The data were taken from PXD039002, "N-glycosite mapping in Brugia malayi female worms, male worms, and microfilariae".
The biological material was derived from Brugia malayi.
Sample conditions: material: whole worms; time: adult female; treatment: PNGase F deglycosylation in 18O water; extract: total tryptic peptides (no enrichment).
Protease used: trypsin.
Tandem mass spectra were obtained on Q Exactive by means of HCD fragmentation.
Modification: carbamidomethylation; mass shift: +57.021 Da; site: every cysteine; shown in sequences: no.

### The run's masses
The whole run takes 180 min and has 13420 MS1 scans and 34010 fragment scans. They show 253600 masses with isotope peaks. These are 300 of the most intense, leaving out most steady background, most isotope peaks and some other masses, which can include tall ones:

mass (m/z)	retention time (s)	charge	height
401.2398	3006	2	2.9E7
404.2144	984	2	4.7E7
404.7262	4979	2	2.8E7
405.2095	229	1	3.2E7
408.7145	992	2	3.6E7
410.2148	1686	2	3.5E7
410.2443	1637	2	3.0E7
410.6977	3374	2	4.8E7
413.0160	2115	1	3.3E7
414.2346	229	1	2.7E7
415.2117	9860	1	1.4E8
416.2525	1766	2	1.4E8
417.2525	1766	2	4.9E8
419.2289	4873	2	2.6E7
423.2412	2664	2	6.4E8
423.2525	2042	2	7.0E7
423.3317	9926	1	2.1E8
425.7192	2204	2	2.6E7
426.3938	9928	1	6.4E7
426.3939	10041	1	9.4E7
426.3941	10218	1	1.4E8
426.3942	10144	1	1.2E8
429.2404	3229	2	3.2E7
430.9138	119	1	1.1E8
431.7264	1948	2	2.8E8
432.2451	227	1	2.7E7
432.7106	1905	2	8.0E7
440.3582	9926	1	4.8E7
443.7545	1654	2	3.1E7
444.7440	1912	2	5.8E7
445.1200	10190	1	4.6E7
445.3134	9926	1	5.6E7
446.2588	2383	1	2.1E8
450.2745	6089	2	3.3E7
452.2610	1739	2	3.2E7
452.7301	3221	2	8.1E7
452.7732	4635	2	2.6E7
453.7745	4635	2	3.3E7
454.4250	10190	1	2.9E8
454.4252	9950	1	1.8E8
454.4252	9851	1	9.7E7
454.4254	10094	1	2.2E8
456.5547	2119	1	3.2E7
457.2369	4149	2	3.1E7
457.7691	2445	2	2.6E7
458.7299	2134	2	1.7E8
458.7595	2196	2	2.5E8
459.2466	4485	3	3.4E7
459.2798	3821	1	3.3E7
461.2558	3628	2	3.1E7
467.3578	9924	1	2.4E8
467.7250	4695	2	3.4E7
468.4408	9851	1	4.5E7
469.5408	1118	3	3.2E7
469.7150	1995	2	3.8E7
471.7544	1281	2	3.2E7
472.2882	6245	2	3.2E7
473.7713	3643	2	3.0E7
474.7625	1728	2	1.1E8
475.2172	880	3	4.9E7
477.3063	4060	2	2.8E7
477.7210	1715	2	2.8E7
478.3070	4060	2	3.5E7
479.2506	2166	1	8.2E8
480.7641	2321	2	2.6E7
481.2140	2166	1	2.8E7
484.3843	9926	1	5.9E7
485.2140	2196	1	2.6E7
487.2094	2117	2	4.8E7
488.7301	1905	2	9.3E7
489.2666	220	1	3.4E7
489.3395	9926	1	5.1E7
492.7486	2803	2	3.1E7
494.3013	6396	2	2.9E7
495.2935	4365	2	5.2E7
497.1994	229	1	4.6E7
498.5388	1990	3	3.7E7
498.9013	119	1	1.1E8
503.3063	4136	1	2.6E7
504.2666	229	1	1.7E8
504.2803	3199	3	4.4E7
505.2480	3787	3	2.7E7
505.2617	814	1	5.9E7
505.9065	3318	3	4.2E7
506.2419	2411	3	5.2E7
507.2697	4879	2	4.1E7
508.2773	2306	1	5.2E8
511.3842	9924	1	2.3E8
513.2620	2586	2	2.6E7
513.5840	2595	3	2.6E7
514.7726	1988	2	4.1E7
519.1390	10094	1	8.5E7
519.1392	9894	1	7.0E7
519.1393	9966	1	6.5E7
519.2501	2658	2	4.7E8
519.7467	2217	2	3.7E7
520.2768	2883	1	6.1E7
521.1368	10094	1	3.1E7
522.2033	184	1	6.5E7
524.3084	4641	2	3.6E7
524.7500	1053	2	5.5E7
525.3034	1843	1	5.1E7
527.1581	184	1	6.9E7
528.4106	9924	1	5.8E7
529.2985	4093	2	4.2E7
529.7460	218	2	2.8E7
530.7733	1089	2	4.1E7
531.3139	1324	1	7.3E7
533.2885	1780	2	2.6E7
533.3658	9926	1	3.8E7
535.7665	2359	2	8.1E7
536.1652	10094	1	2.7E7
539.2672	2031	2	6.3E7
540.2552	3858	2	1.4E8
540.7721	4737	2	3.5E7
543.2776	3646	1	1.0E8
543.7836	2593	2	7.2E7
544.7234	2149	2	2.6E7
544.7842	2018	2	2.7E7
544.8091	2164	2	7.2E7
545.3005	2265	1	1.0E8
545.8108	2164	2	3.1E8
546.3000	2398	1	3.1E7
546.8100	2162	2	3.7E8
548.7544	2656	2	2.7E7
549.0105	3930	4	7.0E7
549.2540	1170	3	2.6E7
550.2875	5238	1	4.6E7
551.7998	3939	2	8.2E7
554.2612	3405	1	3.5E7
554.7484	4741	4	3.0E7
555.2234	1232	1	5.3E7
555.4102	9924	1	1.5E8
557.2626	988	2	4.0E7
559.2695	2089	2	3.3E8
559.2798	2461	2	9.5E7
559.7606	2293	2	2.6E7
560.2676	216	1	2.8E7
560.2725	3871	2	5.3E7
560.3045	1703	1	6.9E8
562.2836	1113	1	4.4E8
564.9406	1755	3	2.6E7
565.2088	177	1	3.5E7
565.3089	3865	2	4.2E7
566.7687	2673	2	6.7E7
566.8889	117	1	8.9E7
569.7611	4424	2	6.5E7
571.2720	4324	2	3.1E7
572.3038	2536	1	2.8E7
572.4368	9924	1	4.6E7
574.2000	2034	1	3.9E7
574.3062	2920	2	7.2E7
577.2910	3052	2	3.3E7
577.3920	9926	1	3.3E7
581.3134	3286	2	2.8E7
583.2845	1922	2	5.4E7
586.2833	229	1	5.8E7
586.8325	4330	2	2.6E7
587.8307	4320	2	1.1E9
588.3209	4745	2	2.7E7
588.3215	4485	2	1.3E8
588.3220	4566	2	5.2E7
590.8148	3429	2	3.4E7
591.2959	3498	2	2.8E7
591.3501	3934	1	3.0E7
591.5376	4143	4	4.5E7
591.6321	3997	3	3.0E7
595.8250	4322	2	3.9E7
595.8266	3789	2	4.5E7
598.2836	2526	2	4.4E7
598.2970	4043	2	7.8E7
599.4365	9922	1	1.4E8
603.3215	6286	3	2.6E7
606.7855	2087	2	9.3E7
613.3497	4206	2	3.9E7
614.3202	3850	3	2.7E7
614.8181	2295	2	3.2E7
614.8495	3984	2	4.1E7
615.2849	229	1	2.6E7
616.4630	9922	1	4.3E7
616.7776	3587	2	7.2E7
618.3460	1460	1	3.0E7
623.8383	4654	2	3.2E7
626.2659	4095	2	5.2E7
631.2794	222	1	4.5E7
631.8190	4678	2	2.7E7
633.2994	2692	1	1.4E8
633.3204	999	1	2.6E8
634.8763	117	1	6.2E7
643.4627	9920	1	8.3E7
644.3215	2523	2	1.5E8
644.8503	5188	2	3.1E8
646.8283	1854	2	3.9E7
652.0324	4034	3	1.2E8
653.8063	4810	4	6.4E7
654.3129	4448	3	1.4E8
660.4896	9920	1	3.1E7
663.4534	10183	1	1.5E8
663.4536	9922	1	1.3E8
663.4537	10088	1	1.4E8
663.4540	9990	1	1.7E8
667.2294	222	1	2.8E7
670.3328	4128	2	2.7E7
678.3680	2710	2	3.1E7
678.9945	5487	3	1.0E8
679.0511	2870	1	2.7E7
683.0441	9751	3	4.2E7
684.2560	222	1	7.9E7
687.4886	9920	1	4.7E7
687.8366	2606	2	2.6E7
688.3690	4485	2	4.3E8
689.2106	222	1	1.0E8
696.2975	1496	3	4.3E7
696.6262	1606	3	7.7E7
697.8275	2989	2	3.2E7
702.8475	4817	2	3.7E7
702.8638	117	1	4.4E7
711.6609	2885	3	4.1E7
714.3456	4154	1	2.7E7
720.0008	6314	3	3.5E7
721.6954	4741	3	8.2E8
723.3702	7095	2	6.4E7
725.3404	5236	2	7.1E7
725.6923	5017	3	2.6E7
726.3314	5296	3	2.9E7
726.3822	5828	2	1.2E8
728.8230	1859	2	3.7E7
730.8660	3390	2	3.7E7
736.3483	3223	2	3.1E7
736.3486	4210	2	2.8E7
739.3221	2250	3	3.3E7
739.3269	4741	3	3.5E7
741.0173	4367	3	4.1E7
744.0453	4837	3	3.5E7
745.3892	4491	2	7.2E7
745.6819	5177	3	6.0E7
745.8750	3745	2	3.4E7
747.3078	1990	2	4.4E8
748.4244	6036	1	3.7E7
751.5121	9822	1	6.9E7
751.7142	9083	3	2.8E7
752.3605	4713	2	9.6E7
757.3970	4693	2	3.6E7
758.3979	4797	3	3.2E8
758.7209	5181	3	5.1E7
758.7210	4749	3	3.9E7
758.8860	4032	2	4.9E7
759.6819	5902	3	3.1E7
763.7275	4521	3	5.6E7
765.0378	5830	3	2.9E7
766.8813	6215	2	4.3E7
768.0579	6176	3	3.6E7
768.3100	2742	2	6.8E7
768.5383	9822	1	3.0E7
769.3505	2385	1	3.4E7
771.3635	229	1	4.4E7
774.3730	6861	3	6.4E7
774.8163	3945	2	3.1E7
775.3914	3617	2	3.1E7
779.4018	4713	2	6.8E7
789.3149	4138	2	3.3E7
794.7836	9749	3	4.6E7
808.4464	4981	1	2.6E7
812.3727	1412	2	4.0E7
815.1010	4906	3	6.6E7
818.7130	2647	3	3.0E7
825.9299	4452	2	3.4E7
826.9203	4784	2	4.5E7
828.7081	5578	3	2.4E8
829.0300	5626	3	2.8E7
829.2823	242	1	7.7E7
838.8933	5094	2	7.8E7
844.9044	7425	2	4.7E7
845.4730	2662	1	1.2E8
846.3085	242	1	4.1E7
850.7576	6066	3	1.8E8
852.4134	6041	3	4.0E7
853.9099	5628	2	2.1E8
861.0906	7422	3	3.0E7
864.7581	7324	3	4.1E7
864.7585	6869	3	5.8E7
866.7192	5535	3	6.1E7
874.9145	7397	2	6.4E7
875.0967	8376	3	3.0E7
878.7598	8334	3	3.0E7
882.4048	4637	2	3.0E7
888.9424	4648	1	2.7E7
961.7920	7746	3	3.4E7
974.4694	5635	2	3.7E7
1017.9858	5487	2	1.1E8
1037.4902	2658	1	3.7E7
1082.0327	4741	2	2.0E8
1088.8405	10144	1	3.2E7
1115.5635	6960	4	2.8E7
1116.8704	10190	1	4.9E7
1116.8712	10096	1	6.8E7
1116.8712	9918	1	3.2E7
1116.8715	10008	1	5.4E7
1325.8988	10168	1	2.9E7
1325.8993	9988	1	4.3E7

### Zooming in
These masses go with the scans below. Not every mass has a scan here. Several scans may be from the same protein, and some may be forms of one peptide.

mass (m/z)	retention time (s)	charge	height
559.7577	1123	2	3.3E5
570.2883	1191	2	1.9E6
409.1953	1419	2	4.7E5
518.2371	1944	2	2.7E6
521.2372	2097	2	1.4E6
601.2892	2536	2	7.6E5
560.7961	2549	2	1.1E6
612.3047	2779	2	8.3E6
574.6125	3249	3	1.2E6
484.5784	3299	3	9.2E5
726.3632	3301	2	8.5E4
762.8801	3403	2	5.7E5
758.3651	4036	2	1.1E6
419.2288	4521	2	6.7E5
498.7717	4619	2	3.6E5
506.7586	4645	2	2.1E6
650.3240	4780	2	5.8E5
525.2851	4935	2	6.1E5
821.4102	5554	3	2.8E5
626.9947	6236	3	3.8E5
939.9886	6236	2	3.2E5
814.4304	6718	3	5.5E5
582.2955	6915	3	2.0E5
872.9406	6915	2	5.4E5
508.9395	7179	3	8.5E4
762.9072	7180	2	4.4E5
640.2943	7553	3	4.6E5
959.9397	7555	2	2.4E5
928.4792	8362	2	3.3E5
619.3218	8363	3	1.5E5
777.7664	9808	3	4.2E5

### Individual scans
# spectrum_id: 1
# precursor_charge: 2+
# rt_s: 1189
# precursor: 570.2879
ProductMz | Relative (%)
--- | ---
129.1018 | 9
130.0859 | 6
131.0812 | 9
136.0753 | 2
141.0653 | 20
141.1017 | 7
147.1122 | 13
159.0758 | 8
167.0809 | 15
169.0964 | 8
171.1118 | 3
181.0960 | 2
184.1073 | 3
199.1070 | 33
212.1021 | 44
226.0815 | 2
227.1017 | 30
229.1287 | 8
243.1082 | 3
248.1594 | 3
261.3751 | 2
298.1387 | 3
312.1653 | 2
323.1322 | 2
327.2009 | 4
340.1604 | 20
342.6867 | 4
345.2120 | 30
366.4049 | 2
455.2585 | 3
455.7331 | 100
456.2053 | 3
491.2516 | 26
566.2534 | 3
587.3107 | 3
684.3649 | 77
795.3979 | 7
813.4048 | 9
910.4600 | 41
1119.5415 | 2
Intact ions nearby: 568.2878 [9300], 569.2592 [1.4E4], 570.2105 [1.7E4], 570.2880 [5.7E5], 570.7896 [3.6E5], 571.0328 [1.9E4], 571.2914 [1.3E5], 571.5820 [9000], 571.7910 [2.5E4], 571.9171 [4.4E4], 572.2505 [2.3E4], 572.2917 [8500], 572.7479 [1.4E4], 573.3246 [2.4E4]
Best candidate: ASAPEPNQPTK
Probability correct: 0.99
Protein: BMA-NAP-1 (Bma-nap-1, A0A0K0J8P5)
Fragment assignments: y(1)-H2O (129.1018), y(1)-NH3 (130.0859), a(2) (131.0812), b(2)-H2O (141.0653), int AP-CO (141.1017), y(1) (147.1122), b(2) (159.0758), int AP (169.0964), int PT-CO (171.1118), int PT-H2O (181.0960), int PT (199.1070), b(3)-H2O (212.1021), int PE (227.1017), int NQ (243.1082), y(2) (248.1594), int APE (298.1387), y(3)-H2O (327.2009), int PNQ (340.1604), y(6)++ (342.6867), y(3) (345.2120), y(4)-H2O (455.2585), y(8)++ (455.7331), b(5) (456.2053), y(9)++ (491.2516), int PEPNQ (566.2534), y(5) (587.3107), y(6) (684.3649), y(7)-H2O (795.3979), y(7) (813.4048), y(8) (910.4600)

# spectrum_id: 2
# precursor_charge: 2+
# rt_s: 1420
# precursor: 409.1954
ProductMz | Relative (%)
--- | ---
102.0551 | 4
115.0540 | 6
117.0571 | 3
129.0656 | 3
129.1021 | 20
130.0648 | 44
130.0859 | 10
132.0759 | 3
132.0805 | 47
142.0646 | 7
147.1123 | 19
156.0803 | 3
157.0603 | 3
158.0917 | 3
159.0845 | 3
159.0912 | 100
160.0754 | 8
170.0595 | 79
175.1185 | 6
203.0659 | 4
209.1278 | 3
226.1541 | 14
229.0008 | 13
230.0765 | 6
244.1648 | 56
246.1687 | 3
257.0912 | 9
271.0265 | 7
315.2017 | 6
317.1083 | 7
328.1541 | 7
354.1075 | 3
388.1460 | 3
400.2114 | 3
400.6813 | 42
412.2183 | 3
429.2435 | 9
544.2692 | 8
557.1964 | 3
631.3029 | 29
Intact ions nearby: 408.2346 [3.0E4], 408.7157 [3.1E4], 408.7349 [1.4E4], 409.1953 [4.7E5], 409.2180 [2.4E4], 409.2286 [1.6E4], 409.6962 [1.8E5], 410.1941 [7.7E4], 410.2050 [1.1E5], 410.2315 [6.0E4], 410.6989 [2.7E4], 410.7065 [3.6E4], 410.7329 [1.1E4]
Best candidate: WSDNAPK
Probability correct: 0.99
Protein: Bm6793 (bma-txl-1, A0A0H5SRG5)
Fragment assignments: y(1)-H2O (129.1021), y(1)-NH3 (130.0859), y(1) (147.1123), immonium W (159.0912), int SD (203.0659), y(2)-H2O (226.1541), int DN (230.0765), y(2) (244.1648), y(3) (315.2017), int SDN (317.1083), int SDNA (388.1460), parent-NH3++ (400.6813), y(4)-NH3 (412.2183), y(4) (429.2435), y(5) (544.2692), b(5)-NH3 (557.1964), y(6) (631.3029)

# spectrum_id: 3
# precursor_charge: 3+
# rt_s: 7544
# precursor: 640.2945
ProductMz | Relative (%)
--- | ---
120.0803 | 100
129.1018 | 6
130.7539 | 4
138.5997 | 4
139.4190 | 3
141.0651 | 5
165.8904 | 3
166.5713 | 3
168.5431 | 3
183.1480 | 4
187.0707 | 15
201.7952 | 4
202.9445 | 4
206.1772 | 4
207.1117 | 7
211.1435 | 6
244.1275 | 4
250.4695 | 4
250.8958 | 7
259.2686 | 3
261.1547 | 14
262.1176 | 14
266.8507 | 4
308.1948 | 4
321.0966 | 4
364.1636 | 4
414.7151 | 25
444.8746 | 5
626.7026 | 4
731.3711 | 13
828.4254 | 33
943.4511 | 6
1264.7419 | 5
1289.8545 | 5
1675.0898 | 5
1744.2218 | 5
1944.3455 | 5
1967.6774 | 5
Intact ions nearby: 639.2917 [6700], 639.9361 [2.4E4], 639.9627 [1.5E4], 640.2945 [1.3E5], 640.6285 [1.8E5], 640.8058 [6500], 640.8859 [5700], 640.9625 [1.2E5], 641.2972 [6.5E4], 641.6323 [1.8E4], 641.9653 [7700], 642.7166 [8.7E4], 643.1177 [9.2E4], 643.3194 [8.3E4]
Best candidate: ADSFFNFFDPPLMENK
Probability correct: 0.90
Protein: BMA-NAP-1 (Bma-nap-1, A0A0K0J8P5)
Fragment assignments: immonium F (120.0803), y(1)-H2O (129.1018), int PL-CO (183.1480), b(2) (187.0707), int PL (211.1435), y(2)-NH3 (244.1275), y(2) (261.1547), int FN (262.1176), int PPL (308.1948), y(7)++ (414.7151), y(6) (731.3711), y(7) (828.4254), y(8) (943.4511)

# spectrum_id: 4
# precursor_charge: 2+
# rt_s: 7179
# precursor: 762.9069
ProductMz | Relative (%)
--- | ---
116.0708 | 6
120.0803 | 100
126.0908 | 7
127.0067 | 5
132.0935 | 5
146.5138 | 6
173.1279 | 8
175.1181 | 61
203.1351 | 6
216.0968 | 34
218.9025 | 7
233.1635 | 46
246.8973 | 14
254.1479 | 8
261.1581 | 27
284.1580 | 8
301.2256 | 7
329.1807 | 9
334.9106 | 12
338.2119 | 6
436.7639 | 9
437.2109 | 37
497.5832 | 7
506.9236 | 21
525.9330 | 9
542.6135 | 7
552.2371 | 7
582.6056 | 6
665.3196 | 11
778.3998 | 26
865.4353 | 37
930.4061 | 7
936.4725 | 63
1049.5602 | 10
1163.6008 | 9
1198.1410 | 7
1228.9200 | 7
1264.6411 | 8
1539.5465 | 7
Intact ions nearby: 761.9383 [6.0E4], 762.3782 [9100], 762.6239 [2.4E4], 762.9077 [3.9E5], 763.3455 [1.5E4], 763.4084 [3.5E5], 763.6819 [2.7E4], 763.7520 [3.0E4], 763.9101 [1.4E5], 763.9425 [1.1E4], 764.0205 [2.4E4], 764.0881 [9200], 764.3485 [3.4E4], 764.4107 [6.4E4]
Best candidate: IFTNLASILDFDR
Probability correct: 0.99
Protein: Bm6793 (bma-txl-1, A0A0H5SRG5)
Fragment assignments: immonium F (120.0803), y(1) (175.1181), int TN (216.0968), a(2) (233.1635), b(2) (261.1581), int TNL (329.1807), y(3) (437.2109), y(4) (552.2371), y(5) (665.3196), y(6) (778.3998), y(7) (865.4353), y(8) (936.4725), y(9) (1049.5602), y(10) (1163.6008), y(11) (1264.6411)

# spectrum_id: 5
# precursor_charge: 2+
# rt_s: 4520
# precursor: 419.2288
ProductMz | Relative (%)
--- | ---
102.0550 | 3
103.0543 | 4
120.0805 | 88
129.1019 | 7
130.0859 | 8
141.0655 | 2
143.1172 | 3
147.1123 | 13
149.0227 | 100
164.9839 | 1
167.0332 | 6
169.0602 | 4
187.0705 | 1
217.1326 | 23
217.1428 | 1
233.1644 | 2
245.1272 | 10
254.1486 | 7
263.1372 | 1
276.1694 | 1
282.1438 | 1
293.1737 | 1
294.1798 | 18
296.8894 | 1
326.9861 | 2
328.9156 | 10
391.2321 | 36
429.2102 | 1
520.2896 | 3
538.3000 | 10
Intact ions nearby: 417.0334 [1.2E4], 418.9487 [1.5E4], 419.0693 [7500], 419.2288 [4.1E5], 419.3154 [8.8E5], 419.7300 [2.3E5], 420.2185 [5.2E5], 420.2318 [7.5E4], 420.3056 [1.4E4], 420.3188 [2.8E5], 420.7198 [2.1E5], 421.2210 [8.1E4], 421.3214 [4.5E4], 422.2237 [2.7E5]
Best candidate: EGIFPFK
Probability correct: 0.95
Protein: Galectin (bma-lec-4, A0A0K0J7D1)
Fragment assignments: a(1) (102.0550), immonium F (120.0805), y(1)-H2O (129.1019), y(1)-NH3 (130.0859), y(1) (147.1123), b(2)-H2O (169.0602), b(2) (187.0705), int FP-CO (217.1326), int FP (245.1272), y(2)-H2O (276.1694), b(3)-H2O (282.1438), y(2) (294.1798), y(3) (391.2321), b(4)-H2O (429.2102), y(4)-H2O (520.2896), y(4) (538.3000)

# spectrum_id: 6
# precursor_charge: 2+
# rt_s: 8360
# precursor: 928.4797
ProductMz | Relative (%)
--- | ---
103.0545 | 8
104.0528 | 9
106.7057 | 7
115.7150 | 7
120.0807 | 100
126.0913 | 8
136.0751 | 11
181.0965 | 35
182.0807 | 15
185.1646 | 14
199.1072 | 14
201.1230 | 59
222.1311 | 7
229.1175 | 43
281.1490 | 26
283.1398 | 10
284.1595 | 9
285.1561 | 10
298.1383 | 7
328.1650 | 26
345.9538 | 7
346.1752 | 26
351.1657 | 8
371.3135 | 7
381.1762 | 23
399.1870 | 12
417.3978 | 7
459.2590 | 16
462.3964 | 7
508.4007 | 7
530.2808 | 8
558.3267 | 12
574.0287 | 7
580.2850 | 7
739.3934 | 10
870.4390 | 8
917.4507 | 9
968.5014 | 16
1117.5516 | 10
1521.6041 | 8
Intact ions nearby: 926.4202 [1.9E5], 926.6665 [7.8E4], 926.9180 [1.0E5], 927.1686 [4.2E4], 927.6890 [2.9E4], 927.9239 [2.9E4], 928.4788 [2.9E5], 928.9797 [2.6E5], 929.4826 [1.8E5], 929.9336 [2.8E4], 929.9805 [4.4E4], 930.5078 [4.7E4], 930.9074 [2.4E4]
Best candidate: DLSTLQGVTAMPTFIVY
Probability correct: 0.90
Protein: Bm6793 (bma-txl-1, A0A0H5SRG5)
Fragment assignments: immonium M (104.0528), immonium F (120.0807), immonium Y (136.0751), int PT-H2O (181.0965), y(1) (182.0807), int PT (199.1072), a(2) (201.1230), b(2) (229.1175), y(2) (281.1490), int QGV (285.1561), b(3)-H2O (298.1383), int PTF-H2O (328.1650), int PTF (346.1752), b(4)-H2O (399.1870), int PTFI (459.2590), b(5) (530.2808), int PTFIV (558.3267), y(6) (739.3934), y(7) (870.4390), b(10)-H2O (968.5014), b(11) (1117.5516)

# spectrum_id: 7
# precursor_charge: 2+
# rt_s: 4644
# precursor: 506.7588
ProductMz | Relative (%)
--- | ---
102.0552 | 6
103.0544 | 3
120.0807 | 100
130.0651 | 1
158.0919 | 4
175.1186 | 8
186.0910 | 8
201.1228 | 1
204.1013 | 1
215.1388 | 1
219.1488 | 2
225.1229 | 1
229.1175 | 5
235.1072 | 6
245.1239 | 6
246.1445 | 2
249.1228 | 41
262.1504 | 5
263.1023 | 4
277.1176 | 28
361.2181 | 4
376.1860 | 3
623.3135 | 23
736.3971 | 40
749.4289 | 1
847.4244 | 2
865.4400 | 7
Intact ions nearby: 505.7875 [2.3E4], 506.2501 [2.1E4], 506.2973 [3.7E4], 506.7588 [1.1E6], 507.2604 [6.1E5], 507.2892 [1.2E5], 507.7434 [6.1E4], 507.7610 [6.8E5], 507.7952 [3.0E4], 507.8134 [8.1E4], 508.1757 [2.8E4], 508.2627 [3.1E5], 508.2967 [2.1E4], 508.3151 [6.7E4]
Best candidate: FEIDFVSR
Probability correct: 0.99
Protein: Galectin (bma-lec-4, A0A0K0J7D1)
Fragment assignments: immonium E (102.0552), immonium F (120.0807), y(1)-NH3 (158.0919), y(1) (175.1186), int ID-CO (201.1228), int ID (229.1175), int DF-CO (235.1072), y(2)-NH3 (245.1239), a(2) (249.1228), y(2) (262.1504), int DF (263.1023), b(2) (277.1176), y(3) (361.2181), int IDF (376.1860), y(5) (623.3135), y(6) (736.3971), y(7)-H2O (847.4244), y(7) (865.4400)

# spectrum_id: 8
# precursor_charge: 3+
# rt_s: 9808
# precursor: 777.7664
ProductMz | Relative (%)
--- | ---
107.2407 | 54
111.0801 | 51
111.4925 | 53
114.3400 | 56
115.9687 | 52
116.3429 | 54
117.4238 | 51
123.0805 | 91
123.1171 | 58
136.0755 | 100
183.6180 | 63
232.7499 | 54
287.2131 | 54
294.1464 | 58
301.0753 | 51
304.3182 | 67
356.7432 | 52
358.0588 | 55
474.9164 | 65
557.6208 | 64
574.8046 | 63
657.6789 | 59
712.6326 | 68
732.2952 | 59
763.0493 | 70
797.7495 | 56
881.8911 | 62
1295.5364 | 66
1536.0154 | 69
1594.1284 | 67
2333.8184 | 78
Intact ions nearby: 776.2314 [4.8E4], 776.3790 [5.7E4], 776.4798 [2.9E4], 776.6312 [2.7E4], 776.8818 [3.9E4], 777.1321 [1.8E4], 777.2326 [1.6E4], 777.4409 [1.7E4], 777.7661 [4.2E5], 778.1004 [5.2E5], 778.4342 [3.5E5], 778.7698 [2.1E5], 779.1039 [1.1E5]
Best candidate: no reliable match

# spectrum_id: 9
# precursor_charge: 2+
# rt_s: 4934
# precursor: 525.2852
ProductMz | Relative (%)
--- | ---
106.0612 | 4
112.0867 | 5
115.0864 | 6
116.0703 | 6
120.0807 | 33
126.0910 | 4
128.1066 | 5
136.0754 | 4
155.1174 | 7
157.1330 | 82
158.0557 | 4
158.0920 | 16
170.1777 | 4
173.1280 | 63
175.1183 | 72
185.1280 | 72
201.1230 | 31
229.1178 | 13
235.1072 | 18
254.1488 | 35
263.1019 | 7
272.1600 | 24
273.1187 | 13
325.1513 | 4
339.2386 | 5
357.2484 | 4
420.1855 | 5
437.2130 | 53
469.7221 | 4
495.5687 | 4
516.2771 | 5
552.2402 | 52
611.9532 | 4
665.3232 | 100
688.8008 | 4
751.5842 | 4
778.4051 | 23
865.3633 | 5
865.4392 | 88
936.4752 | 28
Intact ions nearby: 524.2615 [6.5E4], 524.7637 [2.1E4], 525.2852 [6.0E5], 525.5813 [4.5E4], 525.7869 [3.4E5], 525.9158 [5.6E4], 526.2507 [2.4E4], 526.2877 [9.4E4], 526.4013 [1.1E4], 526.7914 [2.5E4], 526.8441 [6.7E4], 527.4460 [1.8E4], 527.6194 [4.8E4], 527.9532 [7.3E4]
Relative to scan 4, this peptide measures about 475.24 Da lighter. The peaks in common include that scan's y(1), y(3), y(4), y(5), y(6), y(7) and y(8).
Best candidate: LASILDFDR
Probability correct: 0.99
Protein: Bm6793 (bma-txl-1, A0A0H5SRG5)
Fragment assignments: immonium R-NH3 (112.0867), immonium F (120.0807), a(2) (157.1330), y(1)-NH3 (158.0920), int SI-CO (173.1280), y(1) (175.1183), b(2) (185.1280), int SI (201.1230), int LD (229.1178), int DF-CO (235.1072), b(3)-H2O (254.1488), int DF (263.1019), b(3) (272.1600), y(2)-NH3 (273.1187), y(3)-NH3 (420.1855), y(3) (437.2130), parent-H2O++ (516.2771), y(4) (552.2402), y(5) (665.3232), y(6) (778.4051), y(7) (865.4392), y(8) (936.4752)

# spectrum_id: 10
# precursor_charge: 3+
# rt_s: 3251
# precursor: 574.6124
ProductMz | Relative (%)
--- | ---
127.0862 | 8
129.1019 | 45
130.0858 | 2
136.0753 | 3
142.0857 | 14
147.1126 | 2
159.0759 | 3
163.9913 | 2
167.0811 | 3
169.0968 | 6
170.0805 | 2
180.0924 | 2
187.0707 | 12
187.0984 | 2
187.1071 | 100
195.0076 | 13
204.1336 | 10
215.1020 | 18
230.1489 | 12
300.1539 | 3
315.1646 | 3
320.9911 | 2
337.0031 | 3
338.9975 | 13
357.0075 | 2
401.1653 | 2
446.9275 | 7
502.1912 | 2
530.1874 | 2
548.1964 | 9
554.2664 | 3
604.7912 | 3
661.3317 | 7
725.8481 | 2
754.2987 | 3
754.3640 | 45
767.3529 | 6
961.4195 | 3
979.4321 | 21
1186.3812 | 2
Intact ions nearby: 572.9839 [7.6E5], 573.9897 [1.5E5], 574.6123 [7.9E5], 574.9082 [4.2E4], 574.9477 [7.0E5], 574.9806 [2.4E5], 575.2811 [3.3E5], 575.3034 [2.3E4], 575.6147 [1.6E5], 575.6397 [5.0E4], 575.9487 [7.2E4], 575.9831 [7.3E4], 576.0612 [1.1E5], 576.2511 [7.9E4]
Best candidate: DVGELTKPN(deam)GYDVEGK
Probability correct: 0.98
Protein: BMA-NAP-1 (Bma-nap-1, A0A0K0J8P5)
Fragment assignments: y(1)-H2O (129.1019), y(1)-NH3 (130.0858), immonium Y (136.0753), y(1) (147.1126), int GE-CO (159.0759), int GE (187.0707), a(2) (187.1071), y(2) (204.1336), b(2) (215.1020), int TK (230.1489), int GEL (300.1539), y(3)-H2O (315.1646), b(4) (401.1653), int PN(deam)GYD (548.1964), y(10)++ (554.2664), y(11)++ (604.7912), y(12)++ (661.3317), y(13)++ (725.8481), y(14)++ (754.3640), y(7) (767.3529), y(9)-H2O (961.4195), y(9) (979.4321)

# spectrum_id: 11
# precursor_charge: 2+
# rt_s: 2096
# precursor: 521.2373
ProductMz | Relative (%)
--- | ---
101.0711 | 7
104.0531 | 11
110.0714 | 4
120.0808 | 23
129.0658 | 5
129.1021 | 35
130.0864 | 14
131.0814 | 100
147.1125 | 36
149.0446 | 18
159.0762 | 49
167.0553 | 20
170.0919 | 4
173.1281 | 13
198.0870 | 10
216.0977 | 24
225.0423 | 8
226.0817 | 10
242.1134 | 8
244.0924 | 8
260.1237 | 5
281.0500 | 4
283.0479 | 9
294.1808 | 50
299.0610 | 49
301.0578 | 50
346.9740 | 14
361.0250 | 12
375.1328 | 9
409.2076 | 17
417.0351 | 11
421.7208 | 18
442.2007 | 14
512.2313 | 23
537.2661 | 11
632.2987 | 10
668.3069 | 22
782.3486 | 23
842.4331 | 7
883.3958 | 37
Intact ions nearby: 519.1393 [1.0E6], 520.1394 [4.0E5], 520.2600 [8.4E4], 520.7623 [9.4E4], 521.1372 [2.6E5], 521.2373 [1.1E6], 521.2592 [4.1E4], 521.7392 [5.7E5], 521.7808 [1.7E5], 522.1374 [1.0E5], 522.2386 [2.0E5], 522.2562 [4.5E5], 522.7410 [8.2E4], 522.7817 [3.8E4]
Best candidate: SATNMQDFK
Probability correct: 0.99
Protein: Bm6793 (bma-txl-1, A0A0H5SRG5)
Fragment assignments: immonium Q (101.0711), immonium M (104.0531), immonium F (120.0808), y(1)-H2O (129.1021), y(1)-NH3 (130.0864), a(2) (131.0814), y(1) (147.1125), b(2) (159.0762), int TN-H2O (198.0870), int TN (216.0977), b(3)-H2O (242.1134), int QD (244.0924), b(3) (260.1237), y(2) (294.1808), int MQD (375.1328), y(3) (409.2076), y(7)++ (442.2007), parent-H2O++ (512.2313), y(4) (537.2661), y(5) (668.3069), y(6) (782.3486), y(7) (883.3958)

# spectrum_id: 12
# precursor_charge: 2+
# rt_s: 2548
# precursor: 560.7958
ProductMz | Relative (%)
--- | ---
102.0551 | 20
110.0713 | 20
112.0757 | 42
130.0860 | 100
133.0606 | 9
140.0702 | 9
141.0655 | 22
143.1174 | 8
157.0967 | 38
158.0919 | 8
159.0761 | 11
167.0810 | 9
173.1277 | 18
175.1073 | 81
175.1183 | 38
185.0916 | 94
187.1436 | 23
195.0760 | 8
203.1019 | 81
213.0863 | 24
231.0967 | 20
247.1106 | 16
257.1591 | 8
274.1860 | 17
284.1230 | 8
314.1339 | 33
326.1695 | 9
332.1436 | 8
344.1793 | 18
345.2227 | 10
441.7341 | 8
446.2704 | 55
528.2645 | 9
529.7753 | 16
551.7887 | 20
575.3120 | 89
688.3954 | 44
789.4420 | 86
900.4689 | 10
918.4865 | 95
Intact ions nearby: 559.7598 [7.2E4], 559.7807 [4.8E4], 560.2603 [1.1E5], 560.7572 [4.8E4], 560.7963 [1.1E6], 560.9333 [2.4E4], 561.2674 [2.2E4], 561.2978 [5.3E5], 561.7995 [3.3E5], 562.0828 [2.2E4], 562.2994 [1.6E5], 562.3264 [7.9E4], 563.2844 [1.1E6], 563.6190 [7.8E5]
Best candidate: TTETLETAVR
Probability correct: 0.99
Protein: BMA-HEH-1 (Bm1_35600, A0A8L7SKE0)
Fragment assignments: immonium E (102.0551), y(1)-NH3 (158.0919), a(2) (175.1073), y(1) (175.1183), b(2)-H2O (185.0916), b(2) (203.1019), int TE-H2O (213.0863), int TE (231.0967), y(2)-NH3 (257.1591), y(2) (274.1860), b(3)-H2O (314.1339), int ETL-H2O (326.1695), b(3) (332.1436), int ETL (344.1793), y(3) (345.2227), y(4) (446.2704), b(5)-H2O (528.2645), parent-H2O++ (551.7887), y(5) (575.3120), y(6) (688.3954), y(7) (789.4420), y(8)-H2O (900.4689), y(8) (918.4865)

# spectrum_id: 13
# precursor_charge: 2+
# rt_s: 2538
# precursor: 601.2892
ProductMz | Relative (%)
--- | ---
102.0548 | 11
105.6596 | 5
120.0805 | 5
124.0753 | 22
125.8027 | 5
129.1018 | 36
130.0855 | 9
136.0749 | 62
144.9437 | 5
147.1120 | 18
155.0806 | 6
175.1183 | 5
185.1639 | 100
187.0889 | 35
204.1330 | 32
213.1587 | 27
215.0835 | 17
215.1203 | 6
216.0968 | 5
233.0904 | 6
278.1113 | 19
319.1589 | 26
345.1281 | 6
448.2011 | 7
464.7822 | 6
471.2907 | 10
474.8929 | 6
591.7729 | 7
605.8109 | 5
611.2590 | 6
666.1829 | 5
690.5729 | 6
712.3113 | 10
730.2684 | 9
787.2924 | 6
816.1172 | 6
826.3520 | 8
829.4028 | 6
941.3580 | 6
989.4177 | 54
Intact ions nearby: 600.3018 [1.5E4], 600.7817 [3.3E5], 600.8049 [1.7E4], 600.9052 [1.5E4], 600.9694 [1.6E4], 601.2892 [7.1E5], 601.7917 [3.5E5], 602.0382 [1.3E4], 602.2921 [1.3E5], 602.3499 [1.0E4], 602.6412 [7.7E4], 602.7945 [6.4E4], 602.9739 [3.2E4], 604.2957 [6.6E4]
Best candidate: LVYNTYEN(deam)GK
Probability correct: 0.99
Protein: Galectin (bma-lec-4, A0A0K0J7D1)
Fragment assignments: immonium E (102.0548), y(1)-H2O (129.1018), y(1)-NH3 (130.0855), immonium Y (136.0749), y(1) (147.1120), a(2) (185.1639), y(2) (204.1330), b(2) (213.1587), int NT (216.0968), int YN (278.1113), y(3) (319.1589), y(4) (448.2011), y(5) (611.2590), y(6) (712.3113), y(7) (826.3520), y(8) (989.4177)

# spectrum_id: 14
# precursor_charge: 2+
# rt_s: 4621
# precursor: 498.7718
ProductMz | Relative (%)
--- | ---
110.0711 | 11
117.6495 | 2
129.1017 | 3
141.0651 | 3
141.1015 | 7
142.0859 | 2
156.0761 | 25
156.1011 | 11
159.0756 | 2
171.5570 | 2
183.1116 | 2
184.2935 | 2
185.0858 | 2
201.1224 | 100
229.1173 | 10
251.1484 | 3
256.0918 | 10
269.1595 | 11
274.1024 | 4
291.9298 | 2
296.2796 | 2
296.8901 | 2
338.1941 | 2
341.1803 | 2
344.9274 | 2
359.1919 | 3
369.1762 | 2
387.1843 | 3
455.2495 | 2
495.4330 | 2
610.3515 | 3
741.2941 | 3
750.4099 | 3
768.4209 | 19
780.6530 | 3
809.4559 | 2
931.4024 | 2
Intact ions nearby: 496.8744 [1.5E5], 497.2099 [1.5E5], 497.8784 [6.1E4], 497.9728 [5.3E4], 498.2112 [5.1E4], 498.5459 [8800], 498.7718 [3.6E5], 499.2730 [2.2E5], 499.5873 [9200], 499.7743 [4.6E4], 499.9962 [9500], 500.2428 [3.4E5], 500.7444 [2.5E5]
Best candidate: DIGTDIILH
Probability correct: 0.98
Protein: Galectin (bma-lec-4, A0A0K0J7D1)
Fragment assignments: immonium H (110.0711), int GT-H2O (141.0651), y(1) (156.0761), int GT (159.0756), a(2) (201.1224), b(2) (229.1173), y(2)-H2O (251.1484), int GTD-H2O (256.0918), y(2) (269.1595), int GTD (274.1024), a(4) (359.1919), b(4)-H2O (369.1762), b(4) (387.1843), y(5) (610.3515), y(7)-H2O (750.4099), y(7) (768.4209)

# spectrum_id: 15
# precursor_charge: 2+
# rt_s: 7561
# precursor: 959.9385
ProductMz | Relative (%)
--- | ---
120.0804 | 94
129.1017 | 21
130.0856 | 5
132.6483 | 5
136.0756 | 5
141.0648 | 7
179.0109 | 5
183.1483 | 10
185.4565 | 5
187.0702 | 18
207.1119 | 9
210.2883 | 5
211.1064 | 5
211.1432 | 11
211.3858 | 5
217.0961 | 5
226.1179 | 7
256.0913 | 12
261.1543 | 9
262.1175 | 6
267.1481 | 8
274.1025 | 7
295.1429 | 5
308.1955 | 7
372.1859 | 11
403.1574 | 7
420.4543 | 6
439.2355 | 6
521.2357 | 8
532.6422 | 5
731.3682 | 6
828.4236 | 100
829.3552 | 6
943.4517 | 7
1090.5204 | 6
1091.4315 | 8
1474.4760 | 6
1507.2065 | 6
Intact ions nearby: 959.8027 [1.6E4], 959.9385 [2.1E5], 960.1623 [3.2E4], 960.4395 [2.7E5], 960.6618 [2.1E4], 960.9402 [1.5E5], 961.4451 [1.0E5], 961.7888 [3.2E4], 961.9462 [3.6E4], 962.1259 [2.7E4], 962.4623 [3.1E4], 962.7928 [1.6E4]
The same neutral mass as scan 3, at another charge and at about the same time. Recurring here: that scan's b(2), y(2), y(6), y(7) and y(8).
Best candidate: ADSFFNFFDPPLMENK
Probability correct: 0.99
Protein: BMA-NAP-1 (Bma-nap-1, A0A0K0J8P5)
Fragment assignments: immonium F (120.0804), y(1)-H2O (129.1017), y(1)-NH3 (130.0856), int PL-CO (183.1483), b(2) (187.0702), int PL (211.1432), b(3)-H2O (256.0913), y(2) (261.1543), int FN (262.1175), int FF-CO (267.1481), b(3) (274.1025), int FF (295.1429), int PPL (308.1955), y(3)-H2O (372.1859), b(4)-H2O (403.1574), int PPLM (439.2355), y(4) (521.2357), y(6) (731.3682), y(7) (828.4236), b(7) (829.3552), y(8) (943.4517), y(9) (1090.5204), b(9) (1091.4315)

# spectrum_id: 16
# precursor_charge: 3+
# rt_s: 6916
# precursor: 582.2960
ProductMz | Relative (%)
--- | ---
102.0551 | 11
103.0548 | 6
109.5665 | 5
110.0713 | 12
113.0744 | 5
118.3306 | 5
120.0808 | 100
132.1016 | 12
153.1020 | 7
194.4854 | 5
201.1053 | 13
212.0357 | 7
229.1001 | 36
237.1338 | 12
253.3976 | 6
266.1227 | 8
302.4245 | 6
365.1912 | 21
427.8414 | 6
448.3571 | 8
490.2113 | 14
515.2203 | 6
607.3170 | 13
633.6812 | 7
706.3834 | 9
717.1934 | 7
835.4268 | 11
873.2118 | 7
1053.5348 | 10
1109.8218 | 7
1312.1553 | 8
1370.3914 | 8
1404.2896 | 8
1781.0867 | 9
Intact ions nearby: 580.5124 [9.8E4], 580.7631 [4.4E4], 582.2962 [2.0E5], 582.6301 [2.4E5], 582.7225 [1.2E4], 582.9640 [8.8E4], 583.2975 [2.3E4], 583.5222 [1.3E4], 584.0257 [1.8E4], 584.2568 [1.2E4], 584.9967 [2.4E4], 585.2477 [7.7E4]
Best candidate: VHQLEVEFAPMFNAL
Probability correct: 0.99
Protein: BMA-NAP-1 (Bma-nap-1, A0A0K0J8P5)
Fragment assignments: immonium E (102.0551), immonium H (110.0713), immonium F (120.0808), y(1) (132.1016), int PM-CO (201.1053), int PM (229.1001), b(2) (237.1338), int HQ (266.1227), b(3) (365.1912), int PMFN (490.2113), b(5) (607.3170), b(6) (706.3834), b(7) (835.4268), b(9) (1053.5348)

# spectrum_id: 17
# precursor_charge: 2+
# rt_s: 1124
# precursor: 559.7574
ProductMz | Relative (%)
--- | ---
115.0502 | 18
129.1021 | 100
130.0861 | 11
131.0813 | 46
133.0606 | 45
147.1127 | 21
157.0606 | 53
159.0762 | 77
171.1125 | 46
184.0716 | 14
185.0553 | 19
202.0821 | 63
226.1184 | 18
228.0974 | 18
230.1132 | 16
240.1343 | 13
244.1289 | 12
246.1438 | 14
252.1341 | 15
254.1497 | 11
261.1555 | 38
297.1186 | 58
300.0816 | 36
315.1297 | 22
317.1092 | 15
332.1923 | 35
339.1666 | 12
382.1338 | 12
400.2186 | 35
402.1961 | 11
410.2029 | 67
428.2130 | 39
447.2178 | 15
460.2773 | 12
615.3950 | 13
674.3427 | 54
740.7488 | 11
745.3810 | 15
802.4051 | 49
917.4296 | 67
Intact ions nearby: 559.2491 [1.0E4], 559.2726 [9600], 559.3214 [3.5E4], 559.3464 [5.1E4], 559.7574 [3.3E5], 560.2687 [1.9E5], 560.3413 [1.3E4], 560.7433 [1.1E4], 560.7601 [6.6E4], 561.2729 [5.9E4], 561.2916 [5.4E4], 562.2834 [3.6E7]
Best candidate: SNDGALNDANK
Probability correct: 0.99
Protein: BMA-HEH-1 (Bm1_35600, A0A8L7SKE0)
Fragment assignments: y(1)-H2O (129.1021), y(1)-NH3 (130.0861), y(1) (147.1127), b(2)-H2O (184.0716), b(2)-NH3 (185.0553), b(2) (202.0821), y(2)-NH3 (244.1289), y(2) (261.1555), b(3)-NH3 (300.0816), b(3) (317.1092), y(3) (332.1923), y(4) (447.2178), y(6) (674.3427), y(7) (745.3810), y(8) (802.4051), y(9) (917.4296)

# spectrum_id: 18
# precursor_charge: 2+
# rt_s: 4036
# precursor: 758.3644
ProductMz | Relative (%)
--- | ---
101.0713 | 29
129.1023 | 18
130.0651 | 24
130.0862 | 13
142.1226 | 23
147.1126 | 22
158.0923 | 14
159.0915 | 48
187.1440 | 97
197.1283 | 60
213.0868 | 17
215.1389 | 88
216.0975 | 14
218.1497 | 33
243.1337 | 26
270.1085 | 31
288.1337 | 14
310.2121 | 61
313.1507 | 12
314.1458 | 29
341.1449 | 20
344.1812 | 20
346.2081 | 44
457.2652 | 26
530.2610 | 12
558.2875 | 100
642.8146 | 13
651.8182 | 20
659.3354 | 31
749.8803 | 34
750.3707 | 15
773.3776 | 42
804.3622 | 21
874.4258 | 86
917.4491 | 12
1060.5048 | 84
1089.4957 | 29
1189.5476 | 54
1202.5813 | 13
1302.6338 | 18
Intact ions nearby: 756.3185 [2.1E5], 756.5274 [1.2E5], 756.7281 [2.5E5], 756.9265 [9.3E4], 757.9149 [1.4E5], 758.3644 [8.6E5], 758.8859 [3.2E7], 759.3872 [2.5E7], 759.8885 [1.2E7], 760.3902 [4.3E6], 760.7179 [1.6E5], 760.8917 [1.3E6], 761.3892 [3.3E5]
Best candidate: NAQIGDIWGQEER
Probability correct: 0.90
Protein: Galectin (bma-lec-4, A0A0K0J7D1)
Fragment assignments: immonium Q (101.0713), a(2) (158.0923), immonium W (159.0915), b(3) (314.1458), y(6) (804.3622), y(7) (917.4491), y(9) (1089.4957), y(10) (1202.5813)
Looks chimeric with: ITIEWTNTPDGAAK, 2+, precursor 758.89. Ions: y(1) (147.1126), b(2) (215.1389), y(2) (218.1497), y(4) (346.2081), b(4) (457.2652), y(6) (558.2875), y(7) (659.3354), y(8) (773.3776), y(9) (874.4258), y(10) (1060.5048), y(11) (1189.5476), y(12) (1302.6338)

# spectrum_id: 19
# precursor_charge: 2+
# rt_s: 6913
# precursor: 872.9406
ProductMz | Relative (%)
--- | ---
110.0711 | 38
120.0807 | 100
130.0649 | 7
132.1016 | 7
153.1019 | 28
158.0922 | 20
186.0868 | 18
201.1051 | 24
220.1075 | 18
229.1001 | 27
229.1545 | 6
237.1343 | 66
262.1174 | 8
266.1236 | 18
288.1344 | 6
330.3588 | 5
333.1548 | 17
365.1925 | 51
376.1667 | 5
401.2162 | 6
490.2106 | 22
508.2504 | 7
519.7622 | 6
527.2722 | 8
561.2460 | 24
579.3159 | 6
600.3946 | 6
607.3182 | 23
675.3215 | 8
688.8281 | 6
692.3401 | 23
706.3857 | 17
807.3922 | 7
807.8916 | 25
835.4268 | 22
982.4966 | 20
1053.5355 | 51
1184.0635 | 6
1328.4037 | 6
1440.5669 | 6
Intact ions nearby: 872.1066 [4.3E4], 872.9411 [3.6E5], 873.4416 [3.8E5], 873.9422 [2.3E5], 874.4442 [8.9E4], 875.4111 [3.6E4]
Same neutral mass as scan 16, at another charge and at about the same time. Recurring here: that scan's b(2), b(3), b(5), b(6), b(7), b(9) and y(1).
Best candidate: VHQLEVEFAPMFNAL
Probability correct: 0.99
Protein: BMA-NAP-1 (Bma-nap-1, A0A0K0J8P5)
Fragment assignments: immonium H (110.0711), immonium F (120.0807), y(1) (132.1016), int NA-CO (158.0922), int NA (186.0868), int PM-CO (201.1051), int PM (229.1001), b(2) (237.1343), int FN (262.1174), int HQ (266.1236), int FNA (333.1548), b(3) (365.1925), int PMF (376.1667), int PMFN (490.2106), int HQLE (508.2504), b(9)++ (527.2722), int PMFNA (561.2460), b(5) (607.3182), y(6)-NH3 (675.3215), y(6) (692.3401), b(6) (706.3857), b(14)++ (807.3922), b(7) (835.4268), b(8) (982.4966), b(9) (1053.5355)

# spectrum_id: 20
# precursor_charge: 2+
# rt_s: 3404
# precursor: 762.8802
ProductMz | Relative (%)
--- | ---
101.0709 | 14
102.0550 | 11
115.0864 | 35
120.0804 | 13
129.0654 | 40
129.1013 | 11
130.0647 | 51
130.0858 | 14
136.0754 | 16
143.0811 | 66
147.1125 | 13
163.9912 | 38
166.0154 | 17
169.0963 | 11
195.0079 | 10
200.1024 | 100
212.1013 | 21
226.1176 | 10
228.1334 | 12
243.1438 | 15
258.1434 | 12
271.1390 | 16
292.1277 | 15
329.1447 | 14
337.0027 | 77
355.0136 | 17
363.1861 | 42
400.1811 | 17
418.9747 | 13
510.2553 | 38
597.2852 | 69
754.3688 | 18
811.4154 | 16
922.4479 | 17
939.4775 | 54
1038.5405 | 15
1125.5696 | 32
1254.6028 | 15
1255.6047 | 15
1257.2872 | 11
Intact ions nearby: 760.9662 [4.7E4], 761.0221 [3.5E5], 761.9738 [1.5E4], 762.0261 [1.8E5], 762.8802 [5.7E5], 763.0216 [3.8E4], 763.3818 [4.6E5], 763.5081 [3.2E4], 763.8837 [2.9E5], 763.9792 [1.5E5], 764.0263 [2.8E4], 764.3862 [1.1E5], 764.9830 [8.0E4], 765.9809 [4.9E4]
Best candidate: AAGAESVQTISFSEK
Probability correct: 0.99
Protein: Bm6793 (bma-txl-1, A0A0H5SRG5)
Fragment assignments: immonium Q (101.0709), immonium E (102.0550), a(2) (115.0864), immonium F (120.0804), int AG (129.0654), y(1)-H2O (129.1013), y(1)-NH3 (130.0858), b(2) (143.0811), y(1) (147.1125), b(3) (200.1024), int VQ (228.1334), a(4) (243.1438), y(2)-H2O (258.1434), b(4) (271.1390), int AGAE (329.1447), y(3) (363.1861), b(5) (400.1811), y(4) (510.2553), y(5) (597.2852), parent-NH3++ (754.3688), y(7) (811.4154), y(8)-NH3 (922.4479), y(8) (939.4775), y(9) (1038.5405), y(10) (1125.5696)

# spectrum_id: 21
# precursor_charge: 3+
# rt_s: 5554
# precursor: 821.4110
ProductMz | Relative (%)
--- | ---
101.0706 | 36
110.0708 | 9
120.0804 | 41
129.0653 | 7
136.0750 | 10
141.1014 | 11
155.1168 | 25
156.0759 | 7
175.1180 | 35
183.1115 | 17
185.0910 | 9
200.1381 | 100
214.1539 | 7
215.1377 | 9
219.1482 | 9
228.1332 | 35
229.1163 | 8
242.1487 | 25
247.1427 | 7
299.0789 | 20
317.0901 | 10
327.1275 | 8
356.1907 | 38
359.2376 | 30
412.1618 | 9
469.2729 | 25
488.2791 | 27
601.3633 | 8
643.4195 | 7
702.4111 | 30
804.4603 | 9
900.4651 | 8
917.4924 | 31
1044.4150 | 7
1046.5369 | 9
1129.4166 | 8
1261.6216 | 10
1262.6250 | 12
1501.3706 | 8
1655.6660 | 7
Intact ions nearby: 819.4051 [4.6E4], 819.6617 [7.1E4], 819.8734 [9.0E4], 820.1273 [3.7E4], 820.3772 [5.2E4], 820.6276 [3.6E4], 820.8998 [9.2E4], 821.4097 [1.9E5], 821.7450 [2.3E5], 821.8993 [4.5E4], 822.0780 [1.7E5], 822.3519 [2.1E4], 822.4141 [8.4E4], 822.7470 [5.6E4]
Best candidate: NIQLFVEDNQGGTENTTIEALR
Probability correct: 0.99
Protein: Bm6793 (bma-txl-1, A0A0H5SRG5)
Fragment assignments: immonium Q (101.0706), immonium F (120.0804), y(1) (175.1180), a(2) (200.1381), int IQ-CO (214.1539), int TI (215.1377), int FV-CO (219.1482), b(2) (228.1332), int VE (229.1163), int IQ (242.1487), int FV (247.1427), b(3) (356.1907), y(3) (359.2376), b(4) (469.2729), y(4) (488.2791), y(5) (601.3633), y(6) (702.4111), y(8)-NH3 (900.4651), y(8) (917.4924), y(9) (1046.5369), y(12) (1261.6216), y(12) isotope (1262.6250)

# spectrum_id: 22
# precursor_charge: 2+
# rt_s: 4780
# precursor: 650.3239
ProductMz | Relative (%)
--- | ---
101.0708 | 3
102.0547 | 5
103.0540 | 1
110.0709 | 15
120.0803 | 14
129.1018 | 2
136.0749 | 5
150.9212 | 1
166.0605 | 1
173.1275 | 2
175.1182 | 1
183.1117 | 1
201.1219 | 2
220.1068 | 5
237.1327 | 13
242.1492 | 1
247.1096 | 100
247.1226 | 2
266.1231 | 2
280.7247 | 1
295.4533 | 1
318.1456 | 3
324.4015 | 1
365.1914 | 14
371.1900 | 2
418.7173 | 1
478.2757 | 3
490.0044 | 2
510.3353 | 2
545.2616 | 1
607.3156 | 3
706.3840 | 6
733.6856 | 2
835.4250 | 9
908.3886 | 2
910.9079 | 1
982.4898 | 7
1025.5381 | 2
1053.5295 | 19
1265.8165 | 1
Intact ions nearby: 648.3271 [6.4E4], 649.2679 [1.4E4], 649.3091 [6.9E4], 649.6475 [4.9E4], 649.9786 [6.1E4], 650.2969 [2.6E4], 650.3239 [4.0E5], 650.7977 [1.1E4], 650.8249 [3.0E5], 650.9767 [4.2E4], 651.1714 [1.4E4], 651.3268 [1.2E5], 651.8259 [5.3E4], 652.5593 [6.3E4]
Relative to scan 16, the neutral mass is about 445.23 Da lighter. The peaks in common include that scan's b(2), b(3), b(5), b(6), b(7) and b(9).
Best candidate: VHQLEVEFAPM
Probability correct: 0.99
Protein: BMA-NAP-1 (Bma-nap-1, A0A0K0J8P5)
Fragment assignments: immonium Q (101.0708), immonium E (102.0547), immonium H (110.0709), immonium F (120.0803), b(2) (237.1327), int QL (242.1492), y(2) (247.1096), int HQ (266.1231), y(3) (318.1456), b(3) (365.1914), int QLE (371.1900), b(4) (478.2757), b(5) (607.3156), b(6) (706.3840), b(7) (835.4250), b(8) (982.4898), a(9) (1025.5381), b(9) (1053.5295)

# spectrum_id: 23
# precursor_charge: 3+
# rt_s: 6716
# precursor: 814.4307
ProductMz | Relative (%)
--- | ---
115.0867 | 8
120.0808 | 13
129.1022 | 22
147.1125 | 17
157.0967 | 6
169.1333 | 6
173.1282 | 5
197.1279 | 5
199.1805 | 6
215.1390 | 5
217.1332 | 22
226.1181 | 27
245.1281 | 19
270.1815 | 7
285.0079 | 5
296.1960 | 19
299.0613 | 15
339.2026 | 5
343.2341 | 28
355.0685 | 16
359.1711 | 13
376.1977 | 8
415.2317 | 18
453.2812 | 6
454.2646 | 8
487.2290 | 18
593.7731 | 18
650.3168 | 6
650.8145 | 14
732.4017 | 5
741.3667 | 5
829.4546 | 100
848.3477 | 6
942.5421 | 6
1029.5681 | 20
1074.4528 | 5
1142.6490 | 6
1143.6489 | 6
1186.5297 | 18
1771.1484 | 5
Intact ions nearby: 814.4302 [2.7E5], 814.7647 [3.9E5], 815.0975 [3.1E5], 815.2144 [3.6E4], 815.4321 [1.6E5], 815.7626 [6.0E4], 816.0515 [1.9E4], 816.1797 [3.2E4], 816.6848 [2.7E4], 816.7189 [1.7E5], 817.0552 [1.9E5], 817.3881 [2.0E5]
Best candidate: GVLTSDCDPQLIISIPFNQPVK
Probability correct: 0.99
Protein: Bm6793 (bma-txl-1, A0A0H5SRG5)
Fragment assignments: immonium F (120.0808), a(2) (129.1022), y(1) (147.1125), b(2) (157.0967), int PV-CO (169.1333), int PV (197.1279), int LT (215.1390), int PF-CO (217.1332), int PQ (226.1181), int PF (245.1281), b(3) (270.1815), int PQL (339.2026), y(3) (343.2341), int PFN (359.1711), y(7)++ (415.2317), y(4)-H2O (453.2812), y(4)-NH3 (454.2646), int PFNQ (487.2290), y(6) (732.4017), y(7) (829.4546), b(8) (848.3477), y(8) (942.5421), y(9) (1029.5681), y(10) (1142.6490), y(10) isotope (1143.6489), b(11) (1186.5297)

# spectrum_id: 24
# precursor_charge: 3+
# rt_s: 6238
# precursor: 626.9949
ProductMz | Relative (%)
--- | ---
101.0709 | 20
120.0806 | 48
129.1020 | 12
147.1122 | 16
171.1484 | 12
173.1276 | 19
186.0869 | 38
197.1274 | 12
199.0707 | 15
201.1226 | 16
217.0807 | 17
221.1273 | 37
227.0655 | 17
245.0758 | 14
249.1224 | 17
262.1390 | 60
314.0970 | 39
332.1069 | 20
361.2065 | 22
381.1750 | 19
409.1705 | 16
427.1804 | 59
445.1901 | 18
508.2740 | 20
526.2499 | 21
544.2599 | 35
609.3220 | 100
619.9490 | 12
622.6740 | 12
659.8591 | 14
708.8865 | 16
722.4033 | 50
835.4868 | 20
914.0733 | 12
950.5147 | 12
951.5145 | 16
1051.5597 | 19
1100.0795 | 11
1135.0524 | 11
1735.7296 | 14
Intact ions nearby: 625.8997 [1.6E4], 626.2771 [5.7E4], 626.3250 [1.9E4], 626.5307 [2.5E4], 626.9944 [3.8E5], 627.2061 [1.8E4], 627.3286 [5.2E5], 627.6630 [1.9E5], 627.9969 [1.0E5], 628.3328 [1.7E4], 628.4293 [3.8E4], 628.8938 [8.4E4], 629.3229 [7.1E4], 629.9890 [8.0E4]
Best candidate: EDSLVVGQTDLITFVDK
Probability correct: 0.99
Protein: Bm6793 (bma-txl-1, A0A0H5SRG5)
Fragment assignments: immonium Q (101.0709), immonium F (120.0806), y(1)-H2O (129.1020), y(1) (147.1122), int SL-CO (173.1276), int GQ (186.0869), int SL (201.1226), a(2) (217.0807), int TF-CO (221.1273), b(2)-H2O (227.0655), b(2) (245.0758), int TF (249.1224), y(2) (262.1390), b(3)-H2O (314.0970), b(3) (332.1069), y(3) (361.2065), b(4)-H2O (427.1804), b(4) (445.1901), y(4) (508.2740), b(5)-H2O (526.2499), b(5) (544.2599), y(5) (609.3220), y(13)-H2O++ (708.8865), y(6) (722.4033), y(7) (835.4868), y(8) (950.5147), y(9) (1051.5597)

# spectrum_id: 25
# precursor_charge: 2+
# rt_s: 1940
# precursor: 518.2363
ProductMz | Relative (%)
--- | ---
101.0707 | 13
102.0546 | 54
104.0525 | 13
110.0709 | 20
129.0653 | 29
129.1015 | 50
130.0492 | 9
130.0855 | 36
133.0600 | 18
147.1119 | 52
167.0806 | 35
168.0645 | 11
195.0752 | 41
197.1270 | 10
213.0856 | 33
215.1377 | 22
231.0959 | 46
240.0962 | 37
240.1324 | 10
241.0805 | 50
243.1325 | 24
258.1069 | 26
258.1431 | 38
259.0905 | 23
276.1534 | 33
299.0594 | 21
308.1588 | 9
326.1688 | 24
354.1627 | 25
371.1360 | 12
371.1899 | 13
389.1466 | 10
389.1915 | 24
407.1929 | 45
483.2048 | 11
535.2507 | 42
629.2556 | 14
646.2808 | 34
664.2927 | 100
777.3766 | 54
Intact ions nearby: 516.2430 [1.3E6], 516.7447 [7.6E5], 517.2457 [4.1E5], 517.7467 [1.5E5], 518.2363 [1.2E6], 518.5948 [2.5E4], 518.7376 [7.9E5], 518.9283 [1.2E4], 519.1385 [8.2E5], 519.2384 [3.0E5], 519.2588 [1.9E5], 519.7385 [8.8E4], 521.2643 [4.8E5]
Best candidate: EEIEQMEK
Probability correct: 0.99
Protein: BMA-NAP-1 (Bma-nap-1, A0A0K0J8P5)
Fragment assignments: immonium Q (101.0707), a(1) (102.0546), immonium M (104.0525), y(1)-H2O (129.1015), y(1)-NH3 (130.0855), y(1) (147.1119), int EI-CO (215.1377), a(2) (231.0959), int EQ-H2O (240.0962), b(2)-H2O (241.0805), int EI (243.1325), int EQ (258.1069), y(2)-H2O (258.1431), b(2) (259.0905), y(2) (276.1534), b(3)-H2O (354.1627), int EQM-H2O (371.1360), int IEQ (371.1899), int EQM (389.1466), y(6)++ (389.1915), y(3) (407.1929), b(4)-H2O (483.2048), y(4) (535.2507), y(5)-H2O (646.2808), y(5) (664.2927), y(6) (777.3766)

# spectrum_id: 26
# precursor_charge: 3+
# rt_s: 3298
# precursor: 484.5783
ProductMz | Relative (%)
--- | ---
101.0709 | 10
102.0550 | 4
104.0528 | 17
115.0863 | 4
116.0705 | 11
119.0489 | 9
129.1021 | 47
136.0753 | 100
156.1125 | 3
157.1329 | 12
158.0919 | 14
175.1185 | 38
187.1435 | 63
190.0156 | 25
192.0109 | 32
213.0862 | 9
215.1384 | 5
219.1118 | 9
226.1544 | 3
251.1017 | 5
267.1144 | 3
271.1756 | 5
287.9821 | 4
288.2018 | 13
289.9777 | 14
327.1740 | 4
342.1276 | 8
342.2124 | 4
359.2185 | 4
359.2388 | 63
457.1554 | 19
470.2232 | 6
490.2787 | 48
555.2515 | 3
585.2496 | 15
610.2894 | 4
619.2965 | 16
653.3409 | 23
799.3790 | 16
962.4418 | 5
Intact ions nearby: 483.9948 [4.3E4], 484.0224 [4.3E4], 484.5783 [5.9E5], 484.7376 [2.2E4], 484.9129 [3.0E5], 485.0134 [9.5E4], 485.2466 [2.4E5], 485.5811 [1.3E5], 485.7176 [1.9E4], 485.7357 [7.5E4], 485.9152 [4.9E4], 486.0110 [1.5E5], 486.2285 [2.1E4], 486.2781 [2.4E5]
Best candidate: TIKPDEDYMALR
Probability correct: 0.99
Protein: Galectin (bma-lec-4, A0A0K0J7D1)
Fragment assignments: immonium E (102.0550), immonium M (104.0528), immonium Y (136.0753), y(1)-NH3 (158.0919), y(1) (175.1185), a(2) (187.1435), int PD (213.0862), b(2) (215.1384), int KP (226.1544), y(2)-NH3 (271.1756), y(2) (288.2018), y(5)++ (327.1740), int PDE (342.1276), y(3)-NH3 (342.2124), y(3) (359.2388), int PDED (457.1554), int KPDE (470.2232), y(4) (490.2787), y(9)++ (555.2515), y(10)-H2O++ (610.2894), y(10)++ (619.2965), y(5) (653.3409), b(7) (799.3790), b(8) (962.4418)

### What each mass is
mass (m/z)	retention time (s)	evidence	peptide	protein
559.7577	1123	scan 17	SNDGALNDANK	BMA-HEH-1 (A0A8L7SKE0)
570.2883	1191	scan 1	ASAPEPNQPTK	Bma-nap-1
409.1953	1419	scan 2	WSDNAPK	bma-txl-1
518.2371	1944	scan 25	EEIEQMEK	Bma-nap-1
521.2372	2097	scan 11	SATNMQDFK	bma-txl-1
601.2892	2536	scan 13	LVYNTYEN(deam)GK	bma-lec-4
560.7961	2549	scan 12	TTETLETAVR	BMA-HEH-1 (A0A8L7SKE0)
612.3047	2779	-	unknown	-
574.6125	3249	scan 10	DVGELTKPN(deam)GYDVEGK	Bma-nap-1
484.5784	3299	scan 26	TIKPDEDYMALR	bma-lec-4
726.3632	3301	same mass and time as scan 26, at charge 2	TIKPDEDYMALR	bma-lec-4
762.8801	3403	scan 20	AAGAESVQTISFSEK	bma-txl-1
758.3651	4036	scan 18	NAQIGDIWGQEER	bma-lec-4
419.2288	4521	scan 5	EGIFPFK	bma-lec-4
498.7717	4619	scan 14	DIGTDIILH	bma-lec-4
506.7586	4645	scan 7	FEIDFVSR	bma-lec-4
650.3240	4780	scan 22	VHQLEVEFAPM	Bma-nap-1
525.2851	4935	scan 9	LASILDFDR	bma-txl-1
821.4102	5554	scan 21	NIQLFVEDNQGGTENTTIEALR	bma-txl-1
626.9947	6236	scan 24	EDSLVVGQTDLITFVDK	bma-txl-1
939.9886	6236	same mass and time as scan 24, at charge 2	EDSLVVGQTDLITFVDK	bma-txl-1
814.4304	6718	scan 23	GVLTSDCDPQLIISIPFNQPVK	bma-txl-1
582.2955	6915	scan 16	VHQLEVEFAPMFNAL	Bma-nap-1
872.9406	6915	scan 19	VHQLEVEFAPMFNAL	Bma-nap-1
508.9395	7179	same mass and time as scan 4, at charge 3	IFTNLASILDFDR	bma-txl-1
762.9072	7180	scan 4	IFTNLASILDFDR	bma-txl-1
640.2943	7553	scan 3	ADSFFNFFDPPLMENK	Bma-nap-1
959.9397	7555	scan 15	ADSFFNFFDPPLMENK	Bma-nap-1
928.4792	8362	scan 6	DLSTLQGVTAMPTFIVY	bma-txl-1
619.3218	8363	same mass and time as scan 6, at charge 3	DLSTLQGVTAMPTFIVY	bma-txl-1
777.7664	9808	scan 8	unknown	-

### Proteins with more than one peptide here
- Scans 1, 3, 10, 15, 16, 19, 22 and 25: 6 peptides of BMA-NAP-1 (Bma-nap-1, A0A0K0J8P5). These scans cover residues 5-20, 55-69, 99-117 and 243-258 of its 327 residues.
- Scans 2, 4, 6, 9, 11, 20, 21, 23 and 24: 9 peptides of Bm6793 (bma-txl-1, A0A0H5SRG5). These scans cover residues 65-81, 105-128, 150-171, 190-217, 236-257 and 264-272 of its 283 residues.
- Scans 5, 7, 13, 14, 18 and 26: 6 peptides of Galectin (bma-lec-4, A0A0K0J7D1). These scans cover residues 99-108, 208-215, 235-254, 256-264 and 286-297 of its 311 residues.
- Scans 12 and 17: 2 peptides of BMA-HEH-1 (Bm1_35600, A0A8L7SKE0). These scans cover residues 72-81 and 143-153 of its 166 residues.